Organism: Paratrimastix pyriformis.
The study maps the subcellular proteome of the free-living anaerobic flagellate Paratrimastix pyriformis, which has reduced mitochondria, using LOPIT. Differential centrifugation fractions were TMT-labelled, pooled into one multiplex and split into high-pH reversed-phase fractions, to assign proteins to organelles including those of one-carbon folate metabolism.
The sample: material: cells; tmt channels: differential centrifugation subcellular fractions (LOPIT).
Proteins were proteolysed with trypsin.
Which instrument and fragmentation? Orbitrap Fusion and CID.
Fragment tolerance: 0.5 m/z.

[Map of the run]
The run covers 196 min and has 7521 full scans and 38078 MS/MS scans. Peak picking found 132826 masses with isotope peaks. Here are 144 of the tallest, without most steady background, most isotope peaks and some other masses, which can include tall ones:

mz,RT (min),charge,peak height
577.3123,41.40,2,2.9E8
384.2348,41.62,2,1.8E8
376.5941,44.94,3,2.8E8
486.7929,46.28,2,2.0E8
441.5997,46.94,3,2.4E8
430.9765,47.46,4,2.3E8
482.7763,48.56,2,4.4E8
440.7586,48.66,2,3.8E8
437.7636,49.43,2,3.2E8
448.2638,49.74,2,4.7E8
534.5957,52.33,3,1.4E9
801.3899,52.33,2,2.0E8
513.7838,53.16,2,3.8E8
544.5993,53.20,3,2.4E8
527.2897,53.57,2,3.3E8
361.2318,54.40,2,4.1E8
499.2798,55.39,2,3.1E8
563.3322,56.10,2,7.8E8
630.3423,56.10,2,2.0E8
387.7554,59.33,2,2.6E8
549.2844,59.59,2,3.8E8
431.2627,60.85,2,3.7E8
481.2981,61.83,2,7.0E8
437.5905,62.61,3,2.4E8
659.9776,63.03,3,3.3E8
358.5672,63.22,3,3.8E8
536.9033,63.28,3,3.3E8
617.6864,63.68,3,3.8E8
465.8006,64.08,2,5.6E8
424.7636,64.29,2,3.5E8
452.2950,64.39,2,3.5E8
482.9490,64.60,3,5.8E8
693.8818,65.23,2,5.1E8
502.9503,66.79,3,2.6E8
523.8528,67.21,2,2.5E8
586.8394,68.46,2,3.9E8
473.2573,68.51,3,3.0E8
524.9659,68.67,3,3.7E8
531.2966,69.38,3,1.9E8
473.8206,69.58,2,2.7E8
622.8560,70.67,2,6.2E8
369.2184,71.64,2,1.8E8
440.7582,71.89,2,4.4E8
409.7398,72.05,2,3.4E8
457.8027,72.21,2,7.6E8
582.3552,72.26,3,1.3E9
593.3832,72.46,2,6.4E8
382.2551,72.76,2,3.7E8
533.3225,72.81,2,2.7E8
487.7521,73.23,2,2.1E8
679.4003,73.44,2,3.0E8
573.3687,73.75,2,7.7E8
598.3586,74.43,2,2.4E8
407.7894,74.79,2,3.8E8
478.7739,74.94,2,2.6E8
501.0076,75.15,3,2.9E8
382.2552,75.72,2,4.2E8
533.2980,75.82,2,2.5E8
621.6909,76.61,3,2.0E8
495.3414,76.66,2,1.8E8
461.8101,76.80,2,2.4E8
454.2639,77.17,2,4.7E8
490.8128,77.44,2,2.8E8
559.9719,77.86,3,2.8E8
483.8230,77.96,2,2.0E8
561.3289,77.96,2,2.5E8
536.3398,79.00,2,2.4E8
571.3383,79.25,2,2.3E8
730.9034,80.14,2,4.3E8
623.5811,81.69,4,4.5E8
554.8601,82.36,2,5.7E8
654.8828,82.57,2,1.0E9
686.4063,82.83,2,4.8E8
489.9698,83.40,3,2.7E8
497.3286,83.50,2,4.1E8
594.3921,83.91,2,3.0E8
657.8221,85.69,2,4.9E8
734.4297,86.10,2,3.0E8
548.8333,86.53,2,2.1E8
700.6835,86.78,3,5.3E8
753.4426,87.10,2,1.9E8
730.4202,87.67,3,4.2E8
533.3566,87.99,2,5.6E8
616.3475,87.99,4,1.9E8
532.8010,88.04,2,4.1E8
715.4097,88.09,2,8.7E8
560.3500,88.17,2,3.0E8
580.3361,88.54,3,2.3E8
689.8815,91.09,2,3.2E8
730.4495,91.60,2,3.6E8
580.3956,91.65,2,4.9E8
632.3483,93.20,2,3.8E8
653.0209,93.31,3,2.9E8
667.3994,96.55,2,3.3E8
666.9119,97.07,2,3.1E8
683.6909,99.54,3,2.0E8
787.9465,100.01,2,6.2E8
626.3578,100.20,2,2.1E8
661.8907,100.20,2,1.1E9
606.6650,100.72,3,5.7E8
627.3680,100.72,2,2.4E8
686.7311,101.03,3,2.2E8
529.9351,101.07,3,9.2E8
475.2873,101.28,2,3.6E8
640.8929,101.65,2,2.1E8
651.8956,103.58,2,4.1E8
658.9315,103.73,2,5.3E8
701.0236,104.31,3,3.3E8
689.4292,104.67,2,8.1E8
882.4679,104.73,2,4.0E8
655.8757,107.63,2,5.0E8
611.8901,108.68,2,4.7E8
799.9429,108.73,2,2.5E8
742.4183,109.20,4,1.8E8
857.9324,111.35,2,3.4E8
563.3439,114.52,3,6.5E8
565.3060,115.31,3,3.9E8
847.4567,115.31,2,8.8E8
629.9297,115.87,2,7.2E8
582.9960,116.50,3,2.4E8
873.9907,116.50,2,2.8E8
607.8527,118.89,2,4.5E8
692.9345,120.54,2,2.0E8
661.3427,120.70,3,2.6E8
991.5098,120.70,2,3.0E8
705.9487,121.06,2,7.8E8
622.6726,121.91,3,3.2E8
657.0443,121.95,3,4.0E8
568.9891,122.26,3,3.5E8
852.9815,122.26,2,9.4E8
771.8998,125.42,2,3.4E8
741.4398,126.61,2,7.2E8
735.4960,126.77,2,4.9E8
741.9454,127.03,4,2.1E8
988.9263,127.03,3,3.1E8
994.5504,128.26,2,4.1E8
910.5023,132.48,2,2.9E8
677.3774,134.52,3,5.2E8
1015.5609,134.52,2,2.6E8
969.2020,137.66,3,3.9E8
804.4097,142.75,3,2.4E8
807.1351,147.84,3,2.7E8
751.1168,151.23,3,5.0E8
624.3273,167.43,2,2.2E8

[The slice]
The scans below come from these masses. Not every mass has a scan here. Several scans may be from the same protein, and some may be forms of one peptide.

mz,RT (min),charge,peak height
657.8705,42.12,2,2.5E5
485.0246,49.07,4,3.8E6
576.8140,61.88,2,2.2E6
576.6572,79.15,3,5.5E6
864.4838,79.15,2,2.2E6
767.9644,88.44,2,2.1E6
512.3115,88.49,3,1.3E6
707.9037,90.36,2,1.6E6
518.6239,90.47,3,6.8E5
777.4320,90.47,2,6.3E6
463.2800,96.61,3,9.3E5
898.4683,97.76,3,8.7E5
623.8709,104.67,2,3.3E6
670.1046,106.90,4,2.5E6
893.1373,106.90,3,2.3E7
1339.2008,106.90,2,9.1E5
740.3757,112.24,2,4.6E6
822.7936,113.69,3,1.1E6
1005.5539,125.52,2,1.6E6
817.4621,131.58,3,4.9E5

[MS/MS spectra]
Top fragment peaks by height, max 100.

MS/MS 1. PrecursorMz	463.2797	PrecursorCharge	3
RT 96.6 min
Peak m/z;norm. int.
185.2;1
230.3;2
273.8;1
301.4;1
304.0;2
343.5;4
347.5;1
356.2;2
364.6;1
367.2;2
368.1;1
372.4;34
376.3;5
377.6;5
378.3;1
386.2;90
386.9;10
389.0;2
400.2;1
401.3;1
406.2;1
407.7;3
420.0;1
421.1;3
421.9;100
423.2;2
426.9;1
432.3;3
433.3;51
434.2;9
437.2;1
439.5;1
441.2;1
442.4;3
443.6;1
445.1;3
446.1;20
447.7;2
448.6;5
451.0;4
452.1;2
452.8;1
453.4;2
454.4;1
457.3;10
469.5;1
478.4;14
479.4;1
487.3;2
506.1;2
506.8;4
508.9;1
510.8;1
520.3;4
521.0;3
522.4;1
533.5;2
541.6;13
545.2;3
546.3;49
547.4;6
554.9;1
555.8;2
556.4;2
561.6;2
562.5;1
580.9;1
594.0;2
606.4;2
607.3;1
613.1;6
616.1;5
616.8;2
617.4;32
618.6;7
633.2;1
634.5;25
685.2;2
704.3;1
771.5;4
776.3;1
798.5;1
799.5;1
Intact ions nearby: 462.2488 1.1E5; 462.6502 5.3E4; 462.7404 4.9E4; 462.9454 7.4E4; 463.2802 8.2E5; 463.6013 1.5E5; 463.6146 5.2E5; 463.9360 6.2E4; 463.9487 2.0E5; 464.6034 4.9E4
Hits: {"(+229.16)-AWFHALGK(+229.16)": 0.99}
Source protein: Aminotransferase (PAPYR_5728, A0ABQ8UH07)
Matched peaks: 376.3 y1, 386.2 b4++, 421.9 b5++, 433.3 y2, 434.2 y2 13C, 457.3 precursor-H2O+++, 478.4 b6++, 487.3 b2, 506.8 b7++, 546.3 y3, 547.4 y3 13C, 617.4 y4, 618.6 y4 13C, 634.5 b3, 771.5 b4

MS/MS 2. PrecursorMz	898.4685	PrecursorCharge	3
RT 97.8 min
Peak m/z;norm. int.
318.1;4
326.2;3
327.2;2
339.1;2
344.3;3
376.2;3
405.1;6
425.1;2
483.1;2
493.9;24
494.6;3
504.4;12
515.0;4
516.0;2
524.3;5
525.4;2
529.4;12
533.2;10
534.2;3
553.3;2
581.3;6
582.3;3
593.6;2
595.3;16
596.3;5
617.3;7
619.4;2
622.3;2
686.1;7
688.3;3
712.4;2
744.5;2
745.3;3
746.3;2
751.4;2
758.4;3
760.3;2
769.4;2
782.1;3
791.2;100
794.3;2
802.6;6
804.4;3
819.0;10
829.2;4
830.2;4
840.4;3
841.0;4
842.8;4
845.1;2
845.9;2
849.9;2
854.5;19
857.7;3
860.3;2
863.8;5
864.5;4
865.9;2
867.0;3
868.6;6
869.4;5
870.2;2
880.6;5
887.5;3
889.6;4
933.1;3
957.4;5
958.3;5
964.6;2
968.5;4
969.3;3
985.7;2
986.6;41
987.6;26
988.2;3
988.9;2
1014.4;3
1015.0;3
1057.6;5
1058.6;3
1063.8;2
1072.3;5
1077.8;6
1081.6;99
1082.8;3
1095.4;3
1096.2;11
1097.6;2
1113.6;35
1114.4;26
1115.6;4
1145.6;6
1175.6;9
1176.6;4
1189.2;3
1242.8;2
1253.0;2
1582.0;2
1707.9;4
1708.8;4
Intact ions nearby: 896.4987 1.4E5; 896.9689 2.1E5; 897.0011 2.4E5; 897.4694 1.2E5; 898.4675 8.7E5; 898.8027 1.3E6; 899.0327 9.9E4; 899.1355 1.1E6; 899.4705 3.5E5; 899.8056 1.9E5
Hits: {"(+42.01)-M(+15.99)QSQPQAQGVPIQGGAAPSGGAIQK(+229.16)": 0.99}
Source protein: Uncharacterized protein (PAPYR_11832, A0ABQ8UA02)
Matched peaks: 318.1 b2, 493.9 y8++, 504.4 y2, 529.4 y9++, 533.2 b4, 534.2 b4 13C, 686.1 y13++, 758.4 b6, 791.2 y15++, 802.6 y6, 819.0 b16++, 854.5 b17++, 889.6 y7, 933.1 y18++, 986.6 y8, 987.6 y8 13C, 1057.6 y9, 1058.6 y9 13C, 1113.6 b10, 1114.4 b10 13C, 1242.8 y12, 1707.9 b17, 1708.8 b17 13C

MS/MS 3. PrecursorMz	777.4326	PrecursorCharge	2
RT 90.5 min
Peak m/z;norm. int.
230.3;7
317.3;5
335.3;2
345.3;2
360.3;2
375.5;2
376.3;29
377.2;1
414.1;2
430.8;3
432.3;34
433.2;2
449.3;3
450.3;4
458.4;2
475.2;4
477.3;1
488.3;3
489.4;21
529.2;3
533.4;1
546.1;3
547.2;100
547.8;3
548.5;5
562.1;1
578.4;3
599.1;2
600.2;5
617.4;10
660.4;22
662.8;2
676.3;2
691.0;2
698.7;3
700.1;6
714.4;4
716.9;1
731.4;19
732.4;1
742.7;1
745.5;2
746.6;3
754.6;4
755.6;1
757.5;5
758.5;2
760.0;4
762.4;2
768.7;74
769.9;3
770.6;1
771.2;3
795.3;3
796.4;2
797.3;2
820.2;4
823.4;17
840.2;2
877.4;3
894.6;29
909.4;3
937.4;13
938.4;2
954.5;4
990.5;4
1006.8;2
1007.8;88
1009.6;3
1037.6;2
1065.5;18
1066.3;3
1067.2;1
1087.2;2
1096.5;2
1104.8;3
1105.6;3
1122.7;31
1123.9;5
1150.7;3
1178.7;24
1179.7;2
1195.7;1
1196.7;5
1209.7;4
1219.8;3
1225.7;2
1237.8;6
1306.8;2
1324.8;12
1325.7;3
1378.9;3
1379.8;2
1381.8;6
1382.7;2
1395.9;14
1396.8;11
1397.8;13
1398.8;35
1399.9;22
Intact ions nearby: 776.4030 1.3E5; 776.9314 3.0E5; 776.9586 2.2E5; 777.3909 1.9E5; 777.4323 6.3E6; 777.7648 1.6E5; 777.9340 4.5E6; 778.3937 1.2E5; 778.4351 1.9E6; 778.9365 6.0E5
Hits: {"(+229.16)-SDDIYNQLK(+229.16)": 0.99}
Source protein: WASH complex subunit 5 (PAPYR_7328, A0ABQ8UDC0)
Matched peaks: 317.3 b1, 376.3 y1, 377.2 y1 13C, 414.1 b2-H2O, 432.3 b2, 433.2 b2 13C, 489.4 y2, 529.2 b3-H2O, 547.2 b3, 617.4 y3, 660.4 b4, 714.4 y4-NH3, 731.4 y4, 732.4 y4 13C, 768.7 precursor-H2O++, 823.4 b5, 894.6 y5, 937.4 b6, 938.4 b6 13C, 990.5 y6-NH3, 1007.8 y6, 1065.5 b7, 1105.6 y7-NH3, 1122.7 y7, 1150.7 a8, 1178.7 b8, 1179.7 b8 13C, 1237.8 y8

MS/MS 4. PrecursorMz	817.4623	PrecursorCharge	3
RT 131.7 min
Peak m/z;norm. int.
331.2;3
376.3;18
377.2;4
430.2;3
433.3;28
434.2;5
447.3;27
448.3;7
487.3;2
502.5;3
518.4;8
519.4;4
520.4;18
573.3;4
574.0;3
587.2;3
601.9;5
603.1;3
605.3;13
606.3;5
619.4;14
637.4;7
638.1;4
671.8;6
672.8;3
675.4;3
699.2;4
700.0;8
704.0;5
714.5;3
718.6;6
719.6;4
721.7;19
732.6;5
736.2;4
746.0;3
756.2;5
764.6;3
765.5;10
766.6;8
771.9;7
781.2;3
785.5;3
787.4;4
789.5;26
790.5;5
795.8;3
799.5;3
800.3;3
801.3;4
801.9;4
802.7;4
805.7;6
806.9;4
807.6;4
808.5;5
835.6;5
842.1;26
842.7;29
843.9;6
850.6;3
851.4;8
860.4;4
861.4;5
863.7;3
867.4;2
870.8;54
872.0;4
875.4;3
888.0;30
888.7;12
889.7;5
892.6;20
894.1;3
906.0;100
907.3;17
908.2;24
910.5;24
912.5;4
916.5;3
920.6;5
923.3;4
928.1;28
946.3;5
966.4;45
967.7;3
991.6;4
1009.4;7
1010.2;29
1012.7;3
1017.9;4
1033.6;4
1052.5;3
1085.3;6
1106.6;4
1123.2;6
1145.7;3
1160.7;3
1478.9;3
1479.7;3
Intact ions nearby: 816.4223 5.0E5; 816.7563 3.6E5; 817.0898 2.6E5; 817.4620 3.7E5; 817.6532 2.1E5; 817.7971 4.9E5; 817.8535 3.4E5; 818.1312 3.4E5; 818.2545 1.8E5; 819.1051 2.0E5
Hits: {"(+229.16)-AQTTALMGAAGASVATSLVSGK(+229.16)": 0.90}
Source protein: Uncharacterized protein (PAPYR_11832, A0ABQ8UA02)
Matched peaks: 376.3 y1, 377.2 y1 13C, 433.3 y2, 434.2 y2 13C, 520.4 y3, 619.4 y4, 714.5 y5-H2O, 721.7 b14-H2O++, 732.6 y5, 910.5 y18++, 920.6 y7, 966.4 b19++, 991.6 y8, 1145.7 b10

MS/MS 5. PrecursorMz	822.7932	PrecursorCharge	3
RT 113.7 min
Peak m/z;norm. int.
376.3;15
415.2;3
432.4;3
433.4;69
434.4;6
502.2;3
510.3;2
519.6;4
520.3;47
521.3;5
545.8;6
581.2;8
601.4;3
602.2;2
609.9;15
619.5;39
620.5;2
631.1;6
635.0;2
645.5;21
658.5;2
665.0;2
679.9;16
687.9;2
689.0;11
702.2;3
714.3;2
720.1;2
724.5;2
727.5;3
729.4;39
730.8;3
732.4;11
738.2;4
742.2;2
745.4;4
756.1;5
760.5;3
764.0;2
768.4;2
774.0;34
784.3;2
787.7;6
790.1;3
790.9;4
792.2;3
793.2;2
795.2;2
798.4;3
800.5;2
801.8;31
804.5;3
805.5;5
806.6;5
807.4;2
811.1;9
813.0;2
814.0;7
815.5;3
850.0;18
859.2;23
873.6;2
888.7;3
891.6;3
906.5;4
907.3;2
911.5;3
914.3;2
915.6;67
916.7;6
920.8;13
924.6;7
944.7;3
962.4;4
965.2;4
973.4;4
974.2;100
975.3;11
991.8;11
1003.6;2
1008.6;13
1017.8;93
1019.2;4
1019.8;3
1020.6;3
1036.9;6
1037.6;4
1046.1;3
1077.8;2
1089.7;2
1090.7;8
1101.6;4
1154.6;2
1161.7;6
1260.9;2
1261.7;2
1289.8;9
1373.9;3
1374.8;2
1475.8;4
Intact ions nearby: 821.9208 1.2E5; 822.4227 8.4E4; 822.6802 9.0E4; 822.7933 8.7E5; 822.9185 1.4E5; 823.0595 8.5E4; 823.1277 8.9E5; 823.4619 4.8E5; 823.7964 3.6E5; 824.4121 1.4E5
Compared with scan 4, this peptide measures about 15.99 Da heavier. The peaks in common include scan 4's y1, y2, y3, y4, y5, y7 and y8. Shifted by that mass, divided by the ion's charge: scan 4's b10 to 1161.7, b19++ to 974.2.
Hits: {"(+229.16)-AQTTALM(+15.99)GAAGASVATSLVSGK(+229.16)": 0.99}
Source protein: Uncharacterized protein (PAPYR_11832, A0ABQ8UA02)
Matched peaks: 376.3 y1, 433.4 y2, 434.4 y2 13C, 520.3 y3, 521.3 y3 13C, 609.9 b11++, 619.5 y4, 620.5 y4 13C, 645.5 b12++, 679.9 b13-H2O++ or y13-H2O++, 689.0 y13++ or b13++, 724.5 y14++, 729.4 b14-H2O++, 732.4 y5, 774.0 b15++, 859.2 b17-H2O++, 915.6 b18-H2O++, 920.8 y7, 974.2 b19++, 991.8 y8, 1008.6 b20-H2O++, 1017.8 b20++, 1046.1 b21++, 1161.7 b10, 1289.8 b12, 1475.8 b14

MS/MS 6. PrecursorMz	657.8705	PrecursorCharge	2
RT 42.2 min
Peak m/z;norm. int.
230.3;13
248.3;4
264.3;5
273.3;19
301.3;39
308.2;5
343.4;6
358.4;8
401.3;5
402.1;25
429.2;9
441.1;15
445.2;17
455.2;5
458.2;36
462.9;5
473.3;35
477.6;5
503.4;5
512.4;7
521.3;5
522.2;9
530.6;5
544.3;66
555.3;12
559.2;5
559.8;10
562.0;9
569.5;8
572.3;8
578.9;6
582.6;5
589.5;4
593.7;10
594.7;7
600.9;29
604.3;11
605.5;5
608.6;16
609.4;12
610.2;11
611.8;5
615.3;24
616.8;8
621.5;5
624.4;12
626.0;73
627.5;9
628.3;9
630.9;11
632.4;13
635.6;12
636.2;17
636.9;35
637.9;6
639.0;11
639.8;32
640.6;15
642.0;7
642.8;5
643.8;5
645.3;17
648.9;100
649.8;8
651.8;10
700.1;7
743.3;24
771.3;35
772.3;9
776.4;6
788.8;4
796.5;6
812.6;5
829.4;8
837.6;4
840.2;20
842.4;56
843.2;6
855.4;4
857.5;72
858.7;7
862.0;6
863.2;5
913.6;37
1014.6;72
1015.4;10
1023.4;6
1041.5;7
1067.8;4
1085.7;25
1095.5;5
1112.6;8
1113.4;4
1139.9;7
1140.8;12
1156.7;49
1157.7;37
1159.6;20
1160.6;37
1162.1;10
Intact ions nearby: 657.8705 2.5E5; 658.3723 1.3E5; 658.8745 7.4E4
Hits: {"(+229.16)-ATAAAQNPSVR": 0.99}
Source protein: Uncharacterized protein (PAPYR_11832, A0ABQ8UA02)
Matched peaks: 301.3 b1, 402.1 b2, 445.2 a3, 455.2 b3-H2O, 458.2 y4, 473.3 b3, 544.3 b4, 555.3 y5-NH3, 572.3 y5, 615.3 b5, 648.9 precursor-H2O++, 743.3 b6, 771.3 y7, 772.3 y7 13C, 829.4 a7, 842.4 y8, 843.2 y8 13C, 857.5 b7, 913.6 y9, 1014.6 y10, 1015.4 y10 13C, 1023.4 b9-H2O, 1041.5 b9

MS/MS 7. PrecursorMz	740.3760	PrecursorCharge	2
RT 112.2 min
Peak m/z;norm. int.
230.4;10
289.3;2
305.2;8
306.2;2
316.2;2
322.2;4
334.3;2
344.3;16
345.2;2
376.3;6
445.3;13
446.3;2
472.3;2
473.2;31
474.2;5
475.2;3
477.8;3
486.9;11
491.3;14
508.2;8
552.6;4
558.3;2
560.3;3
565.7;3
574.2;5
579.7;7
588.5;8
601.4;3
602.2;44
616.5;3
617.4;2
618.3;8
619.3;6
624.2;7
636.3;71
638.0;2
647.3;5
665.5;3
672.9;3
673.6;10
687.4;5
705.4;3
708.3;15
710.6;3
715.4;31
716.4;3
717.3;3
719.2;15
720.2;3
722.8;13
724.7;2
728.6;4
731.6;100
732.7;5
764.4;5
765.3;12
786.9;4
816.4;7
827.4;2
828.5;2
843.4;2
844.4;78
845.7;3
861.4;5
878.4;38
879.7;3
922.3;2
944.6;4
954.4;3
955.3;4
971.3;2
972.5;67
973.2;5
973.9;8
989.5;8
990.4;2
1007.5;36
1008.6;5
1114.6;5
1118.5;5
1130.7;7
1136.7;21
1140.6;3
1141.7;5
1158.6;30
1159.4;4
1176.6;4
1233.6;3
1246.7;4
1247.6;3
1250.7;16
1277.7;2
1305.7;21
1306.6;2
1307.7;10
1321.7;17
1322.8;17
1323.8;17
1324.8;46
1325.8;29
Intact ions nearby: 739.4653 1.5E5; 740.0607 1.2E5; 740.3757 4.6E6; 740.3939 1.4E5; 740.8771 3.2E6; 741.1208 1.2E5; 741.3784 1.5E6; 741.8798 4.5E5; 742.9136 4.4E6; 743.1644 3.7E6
Hits: {"(+229.16)-NEELEQWFR": 0.99}
Source protein: WASH complex subunit 5 (PAPYR_7328, A0ABQ8UDC0)
Matched peaks: 305.2 y2-NH3, 316.2 a1, 322.2 y2, 344.3 b1, 445.3 a2, 473.2 b2, 474.2 b2 13C, 508.2 y3, 574.2 a3, 602.2 b3, 618.3 y4-H2O, 636.3 y4, 687.4 a4, 715.4 b4, 716.4 b4 13C, 731.6 precursor-H2O++, 765.3 y5, 827.4 b5-NH3, 844.4 b5, 878.4 y6, 954.4 b6-H2O, 972.5 b6, 989.5 y7-H2O, 1007.5 y7, 1008.6 y7 13C, 1118.5 y8-H2O, 1140.6 b7-H2O, 1158.6 b7, 1159.4 b7 13C, 1305.7 b8, 1306.6 b8 13C

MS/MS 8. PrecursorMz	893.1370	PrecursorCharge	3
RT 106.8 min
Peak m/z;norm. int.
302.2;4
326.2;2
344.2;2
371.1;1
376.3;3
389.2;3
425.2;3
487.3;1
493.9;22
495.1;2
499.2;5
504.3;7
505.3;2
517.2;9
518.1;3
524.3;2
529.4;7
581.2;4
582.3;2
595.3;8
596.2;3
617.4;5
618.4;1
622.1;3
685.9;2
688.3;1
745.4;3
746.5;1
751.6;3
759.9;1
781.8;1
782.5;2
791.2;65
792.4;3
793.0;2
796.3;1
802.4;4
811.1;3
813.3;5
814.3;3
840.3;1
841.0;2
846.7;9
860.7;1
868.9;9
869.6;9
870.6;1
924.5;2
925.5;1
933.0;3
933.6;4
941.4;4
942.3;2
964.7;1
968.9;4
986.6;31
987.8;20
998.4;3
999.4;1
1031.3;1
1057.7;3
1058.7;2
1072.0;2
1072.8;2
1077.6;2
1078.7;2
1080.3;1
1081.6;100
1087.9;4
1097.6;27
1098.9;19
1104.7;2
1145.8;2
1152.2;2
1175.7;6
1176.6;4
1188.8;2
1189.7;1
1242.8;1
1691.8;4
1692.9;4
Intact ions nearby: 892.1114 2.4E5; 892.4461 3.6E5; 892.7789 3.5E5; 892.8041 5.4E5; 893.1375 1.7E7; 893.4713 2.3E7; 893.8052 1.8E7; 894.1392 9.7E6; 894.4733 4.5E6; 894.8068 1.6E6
Against scan 2, the neutral mass is about 15.99 Da lighter. Recurring here: scan 2's y2, y8, y8++, y9, y9++, y13++, y15++ and y18++. Moved by the same mass, divided by the ion's charge: that scan's b2 to 302.2, b4 to 517.2, b10 to 1097.6, b16++ to 811.1, b17 to 1691.8.
Hits: {"(+42.01)-MQSQPQAQGVPIQGGAAPSGGAIQK(+229.16)": 0.99}
Source protein: Uncharacterized protein (PAPYR_11832, A0ABQ8UA02)
Matched peaks: 302.2 b2, 376.3 y1, 389.2 b3, 493.9 y8++, 499.2 b4-H2O, 504.3 y2, 505.3 y2 13C, 517.2 b4, 518.1 b4 13C, 529.4 y9++, 617.4 y3, 618.4 y3 13C, 622.1 y12++, 685.9 y13++, 745.4 y5, 746.5 y5 13C, 791.2 y15++, 811.1 b16++, 813.3 b7, 814.3 b7 13C, 846.7 b17++, 868.9 y17++, 933.0 y18++, 941.4 b8, 942.3 b8 13C, 986.6 y8, 987.8 y8 13C, 998.4 b9, 999.4 b9 13C, 1057.7 y9, 1058.7 y9 13C, 1081.6 y21++, 1097.6 b10, 1691.8 b17, 1692.9 b17 13C

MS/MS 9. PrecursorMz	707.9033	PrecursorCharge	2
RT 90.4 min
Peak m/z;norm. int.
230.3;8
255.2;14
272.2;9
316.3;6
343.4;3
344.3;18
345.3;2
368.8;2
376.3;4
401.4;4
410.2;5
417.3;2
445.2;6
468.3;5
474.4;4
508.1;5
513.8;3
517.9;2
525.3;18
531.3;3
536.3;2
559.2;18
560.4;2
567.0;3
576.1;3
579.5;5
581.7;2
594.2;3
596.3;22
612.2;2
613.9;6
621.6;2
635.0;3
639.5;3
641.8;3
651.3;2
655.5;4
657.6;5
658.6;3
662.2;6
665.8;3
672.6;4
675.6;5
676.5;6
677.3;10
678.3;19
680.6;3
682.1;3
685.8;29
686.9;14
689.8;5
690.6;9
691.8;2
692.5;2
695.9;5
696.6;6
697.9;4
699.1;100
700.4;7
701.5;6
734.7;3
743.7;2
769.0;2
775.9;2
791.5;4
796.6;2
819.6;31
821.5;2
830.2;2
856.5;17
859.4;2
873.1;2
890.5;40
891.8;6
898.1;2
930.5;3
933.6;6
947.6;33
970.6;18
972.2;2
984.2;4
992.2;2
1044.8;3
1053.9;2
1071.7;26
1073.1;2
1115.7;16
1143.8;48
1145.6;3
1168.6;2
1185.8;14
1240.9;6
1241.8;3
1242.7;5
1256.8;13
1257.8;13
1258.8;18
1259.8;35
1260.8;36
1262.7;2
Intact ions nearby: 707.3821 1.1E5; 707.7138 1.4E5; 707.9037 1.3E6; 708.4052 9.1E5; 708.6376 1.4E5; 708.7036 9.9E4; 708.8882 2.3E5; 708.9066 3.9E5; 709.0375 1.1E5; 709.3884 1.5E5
Hits: {"(+229.16)-NTNFLAGPVPR": 0.99}
Source protein: WASH complex subunit 5 (PAPYR_7328, A0ABQ8UDC0)
Matched peaks: 255.2 y2-NH3, 272.2 y2, 316.3 a1, 344.3 b1, 417.3 a2, 445.2 b2, 468.3 y4, 525.3 y5, 531.3 a3, 559.2 b3, 560.4 b3 13C, 596.3 y6, 678.3 a4, 692.5 y7-NH3, 699.1 precursor-H2O++, 819.6 b5, 856.5 y8, 890.5 b6, 930.5 b7-NH3, 947.6 b7, 970.6 y9, 1071.7 y10, 1115.7 a9, 1143.8 b9

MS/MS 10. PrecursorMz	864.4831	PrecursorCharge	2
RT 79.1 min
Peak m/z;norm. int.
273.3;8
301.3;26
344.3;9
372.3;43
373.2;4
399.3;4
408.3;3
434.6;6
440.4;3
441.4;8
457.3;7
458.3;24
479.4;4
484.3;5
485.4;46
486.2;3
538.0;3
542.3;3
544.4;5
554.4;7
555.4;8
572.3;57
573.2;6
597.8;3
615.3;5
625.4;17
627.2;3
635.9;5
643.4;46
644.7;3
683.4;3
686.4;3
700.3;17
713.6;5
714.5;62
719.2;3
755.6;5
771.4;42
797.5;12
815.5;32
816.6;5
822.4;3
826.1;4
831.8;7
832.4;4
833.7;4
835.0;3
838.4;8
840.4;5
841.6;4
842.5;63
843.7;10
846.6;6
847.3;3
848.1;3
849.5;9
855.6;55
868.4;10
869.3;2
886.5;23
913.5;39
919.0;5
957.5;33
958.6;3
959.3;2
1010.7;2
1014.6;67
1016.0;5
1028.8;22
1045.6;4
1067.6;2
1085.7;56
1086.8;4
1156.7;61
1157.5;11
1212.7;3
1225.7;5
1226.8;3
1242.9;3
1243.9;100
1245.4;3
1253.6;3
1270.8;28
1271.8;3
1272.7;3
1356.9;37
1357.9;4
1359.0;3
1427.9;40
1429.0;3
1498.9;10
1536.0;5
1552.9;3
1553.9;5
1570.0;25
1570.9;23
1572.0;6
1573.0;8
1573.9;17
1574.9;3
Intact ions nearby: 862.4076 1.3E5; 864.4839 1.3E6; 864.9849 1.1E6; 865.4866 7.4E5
Compared with scan 6, the neutral mass is about 413.23 Da heavier. Shared peaks include scan 6's b1, y4, y5, y7, y8, y9 and y10. Moved by the same mass: that scan's b2 to 815.5 (b7 here), b3 to 886.5 (b8 here), b4 to 957.5 (b9 here), b5 to 1028.8 (b10 here), b7 to 1270.8 (b12 here).
Hits: {"(+229.16)-AALSAATAAAQNPSVR": 0.99}
Source protein: Uncharacterized protein (PAPYR_11832, A0ABQ8UA02)
Matched peaks: 273.3 a1, 301.3 b1, 344.3 a2, 372.3 b2, 373.2 b2 13C, 440.4 y4-H2O, 441.4 y4-NH3, 458.3 y4, 485.4 b3, 486.2 b3 13C, 544.4 a4, 555.4 y5-NH3 or b4-NH3, 572.3 y5, 573.2 y5 13C, 625.4 b5-H2O, 643.4 b5, 683.4 y6-NH3, 700.3 y6, 714.5 b6 or y15++, 771.4 y7, 797.5 b7-H2O, 815.5 b7, 816.6 b7 13C, 842.5 y8, 843.7 y8 13C, 855.6 precursor-H2O++, 868.4 b8-H2O, 869.3 b8-H2O 13C, 886.5 b8, 913.5 y9, 957.5 b9, 958.6 b9 13C, 1010.7 b10-H2O, 1014.6 y10, 1028.8 b10, 1067.6 y11-H2O, 1085.7 y11, 1086.8 y11 13C, 1156.7 y12, 1157.5 y12 13C, 1225.7 y13-H2O, 1226.8 y13-H2O 13C, 1243.9 y13, 1253.6 b12-NH3, 1270.8 b12, 1271.8 b12 13C, 1356.9 y14, 1357.9 y14 13C, 1427.9 y15, 1429.0 y15 13C, 1536.0 b15-H2O, 1553.9 b15

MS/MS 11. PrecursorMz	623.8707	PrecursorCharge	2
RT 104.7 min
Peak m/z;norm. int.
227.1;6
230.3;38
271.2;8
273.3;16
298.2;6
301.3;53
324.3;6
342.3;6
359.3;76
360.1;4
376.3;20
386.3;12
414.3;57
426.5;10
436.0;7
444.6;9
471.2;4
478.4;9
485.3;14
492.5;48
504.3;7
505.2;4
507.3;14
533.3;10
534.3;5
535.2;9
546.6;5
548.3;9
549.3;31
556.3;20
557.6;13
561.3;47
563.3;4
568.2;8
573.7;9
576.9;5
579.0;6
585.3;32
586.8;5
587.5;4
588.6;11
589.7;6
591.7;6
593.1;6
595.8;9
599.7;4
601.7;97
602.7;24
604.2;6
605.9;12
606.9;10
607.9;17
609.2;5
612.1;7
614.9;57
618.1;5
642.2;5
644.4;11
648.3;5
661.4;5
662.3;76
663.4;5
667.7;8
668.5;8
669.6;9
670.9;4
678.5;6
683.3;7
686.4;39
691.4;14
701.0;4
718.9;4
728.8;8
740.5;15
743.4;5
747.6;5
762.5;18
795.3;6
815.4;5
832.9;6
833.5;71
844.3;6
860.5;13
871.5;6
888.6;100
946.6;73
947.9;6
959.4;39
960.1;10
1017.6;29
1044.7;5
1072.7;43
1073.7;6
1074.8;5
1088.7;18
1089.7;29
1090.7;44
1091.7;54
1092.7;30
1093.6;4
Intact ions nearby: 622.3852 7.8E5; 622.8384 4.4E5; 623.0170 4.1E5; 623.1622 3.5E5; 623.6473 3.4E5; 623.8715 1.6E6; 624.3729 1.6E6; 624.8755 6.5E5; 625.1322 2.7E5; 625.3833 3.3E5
Hits: {"(+229.16)-ALFTPEALR": 0.99}
Source protein: Aminotransferase (PAPYR_5728, A0ABQ8UH07)
Matched peaks: 271.2 y2-NH3, 273.3 a1, 301.3 b1, 342.3 y3-NH3, 359.3 y3, 360.1 y3 13C, 386.3 a2, 414.3 b2, 533.3 a3, 561.3 b3, 585.3 y5, 614.9 precursor-H2O++, 644.4 b4-H2O, 662.3 b4, 663.4 b4 13C, 686.4 y6, 815.4 y7-H2O, 833.5 y7, 860.5 a6, 888.6 b6, 946.6 y8, 959.4 b7, 1072.7 b8, 1073.7 b8 13C

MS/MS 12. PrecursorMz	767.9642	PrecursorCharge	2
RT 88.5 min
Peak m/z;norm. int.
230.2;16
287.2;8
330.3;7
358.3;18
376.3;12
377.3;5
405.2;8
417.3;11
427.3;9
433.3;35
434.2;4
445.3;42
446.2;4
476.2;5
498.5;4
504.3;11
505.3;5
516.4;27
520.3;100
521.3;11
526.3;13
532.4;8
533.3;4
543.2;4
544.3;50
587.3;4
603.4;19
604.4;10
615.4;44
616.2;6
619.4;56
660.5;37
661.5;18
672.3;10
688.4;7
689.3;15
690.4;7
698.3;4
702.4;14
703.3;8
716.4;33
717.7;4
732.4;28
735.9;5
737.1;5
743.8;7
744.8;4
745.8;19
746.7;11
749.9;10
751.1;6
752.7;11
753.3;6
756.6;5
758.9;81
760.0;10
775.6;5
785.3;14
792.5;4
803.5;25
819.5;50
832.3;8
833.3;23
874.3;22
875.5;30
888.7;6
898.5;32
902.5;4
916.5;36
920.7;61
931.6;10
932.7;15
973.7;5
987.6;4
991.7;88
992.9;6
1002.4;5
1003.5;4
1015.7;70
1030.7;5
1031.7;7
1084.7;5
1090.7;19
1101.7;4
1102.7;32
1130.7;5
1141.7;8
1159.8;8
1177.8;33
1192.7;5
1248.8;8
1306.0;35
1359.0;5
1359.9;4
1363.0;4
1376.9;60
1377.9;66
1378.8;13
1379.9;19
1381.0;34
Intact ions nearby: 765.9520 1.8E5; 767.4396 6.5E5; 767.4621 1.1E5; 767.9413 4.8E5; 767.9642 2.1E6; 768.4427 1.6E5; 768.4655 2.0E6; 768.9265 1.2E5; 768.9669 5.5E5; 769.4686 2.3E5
Relative to scan 4, this peptide measures about 915.45 Da lighter. Recurring here: that scan's y1, y2, y3, y4, y5, y7 and y8.
Hits: {"(+229.16)-GASVATSLVSGK(+229.16)": 0.99}
Source protein: Uncharacterized protein (PAPYR_11832, A0ABQ8UA02)
Matched peaks: 287.2 b1, 330.3 a2, 358.3 b2, 376.3 y1, 417.3 a3, 427.3 b3-H2O, 433.3 y2, 434.2 y2 13C, 445.3 b3, 446.2 b3 13C, 516.4 a4, 520.3 y3, 521.3 y3 13C, 526.3 b4-H2O, 544.3 b4, 615.4 b5, 616.2 b5 13C, 619.4 y4, 688.4 a6, 698.3 b6-H2O, 716.4 b6, 732.4 y5, 758.9 precursor-H2O++, 803.5 b7, 819.5 y6, 888.7 a8, 916.5 b8, 920.7 y7, 973.7 y8-H2O, 987.6 a9, 991.7 y8, 1015.7 b9, 1084.7 b10-H2O, 1090.7 y9, 1102.7 b10, 1141.7 b11-H2O, 1177.8 y10, 1248.8 y11

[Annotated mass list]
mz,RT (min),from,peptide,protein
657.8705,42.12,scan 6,(+229.16)-ATAAAQNPSVR,Uncharacterized protein (A0ABQ8UA02)
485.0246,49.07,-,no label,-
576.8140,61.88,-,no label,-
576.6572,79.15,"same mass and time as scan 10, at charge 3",(+229.16)-AALSAATAAAQNPSVR,Uncharacterized protein (A0ABQ8UA02)
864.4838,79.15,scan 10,(+229.16)-AALSAATAAAQNPSVR,Uncharacterized protein (A0ABQ8UA02)
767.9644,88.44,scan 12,(+229.16)-GASVATSLVSGK(+229.16),Uncharacterized protein (A0ABQ8UA02)
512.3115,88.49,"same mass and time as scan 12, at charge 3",(+229.16)-GASVATSLVSGK(+229.16),Uncharacterized protein (A0ABQ8UA02)
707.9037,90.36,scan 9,(+229.16)-NTNFLAGPVPR,WASH complex subunit 5 (A0ABQ8UDC0)
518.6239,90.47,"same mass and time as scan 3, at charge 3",(+229.16)-SDDIYNQLK(+229.16),WASH complex subunit 5 (A0ABQ8UDC0)
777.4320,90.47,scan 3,(+229.16)-SDDIYNQLK(+229.16),WASH complex subunit 5 (A0ABQ8UDC0)
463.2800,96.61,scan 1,(+229.16)-AWFHALGK(+229.16),Aminotransferase (A0ABQ8UH07)
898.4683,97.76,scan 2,(+42.01)-M(+15.99)QSQPQAQGVPIQGGAAPSGGAIQK(+229.16),Uncharacterized protein (A0ABQ8UA02)
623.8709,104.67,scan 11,(+229.16)-ALFTPEALR,Aminotransferase (A0ABQ8UH07)
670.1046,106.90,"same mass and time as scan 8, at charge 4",(+42.01)-MQSQPQAQGVPIQGGAAPSGGAIQK(+229.16),Uncharacterized protein (A0ABQ8UA02)
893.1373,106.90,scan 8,(+42.01)-MQSQPQAQGVPIQGGAAPSGGAIQK(+229.16),Uncharacterized protein (A0ABQ8UA02)
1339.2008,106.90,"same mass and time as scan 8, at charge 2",(+42.01)-MQSQPQAQGVPIQGGAAPSGGAIQK(+229.16),Uncharacterized protein (A0ABQ8UA02)
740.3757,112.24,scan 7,(+229.16)-NEELEQWFR,WASH complex subunit 5 (A0ABQ8UDC0)
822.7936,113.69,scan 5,(+229.16)-AQTTALM(+15.99)GAAGASVATSLVSGK(+229.16),Uncharacterized protein (A0ABQ8UA02)
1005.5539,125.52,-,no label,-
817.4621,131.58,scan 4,(+229.16)-AQTTALMGAAGASVATSLVSGK(+229.16),Uncharacterized protein (A0ABQ8UA02)

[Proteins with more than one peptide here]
- Scans 1 and 11: 2 peptides of Aminotransferase (PAPYR_5728, A0ABQ8UH07). These scans cover residues 91-99 and 112-119 of its 407 residues.
- Scans 2, 4, 5, 6, 8, 10 and 12: 5 peptides of Uncharacterized protein (PAPYR_11832, A0ABQ8UA02). These scans cover residues 1-25, 250-271 and 289-304 of its 329 residues.
- Scans 3, 7 and 9: 3 peptides of WASH complex subunit 5 (PAPYR_7328, A0ABQ8UDC0). These scans cover residues 190-200, 229-237 and 457-465 of its 1213 residues.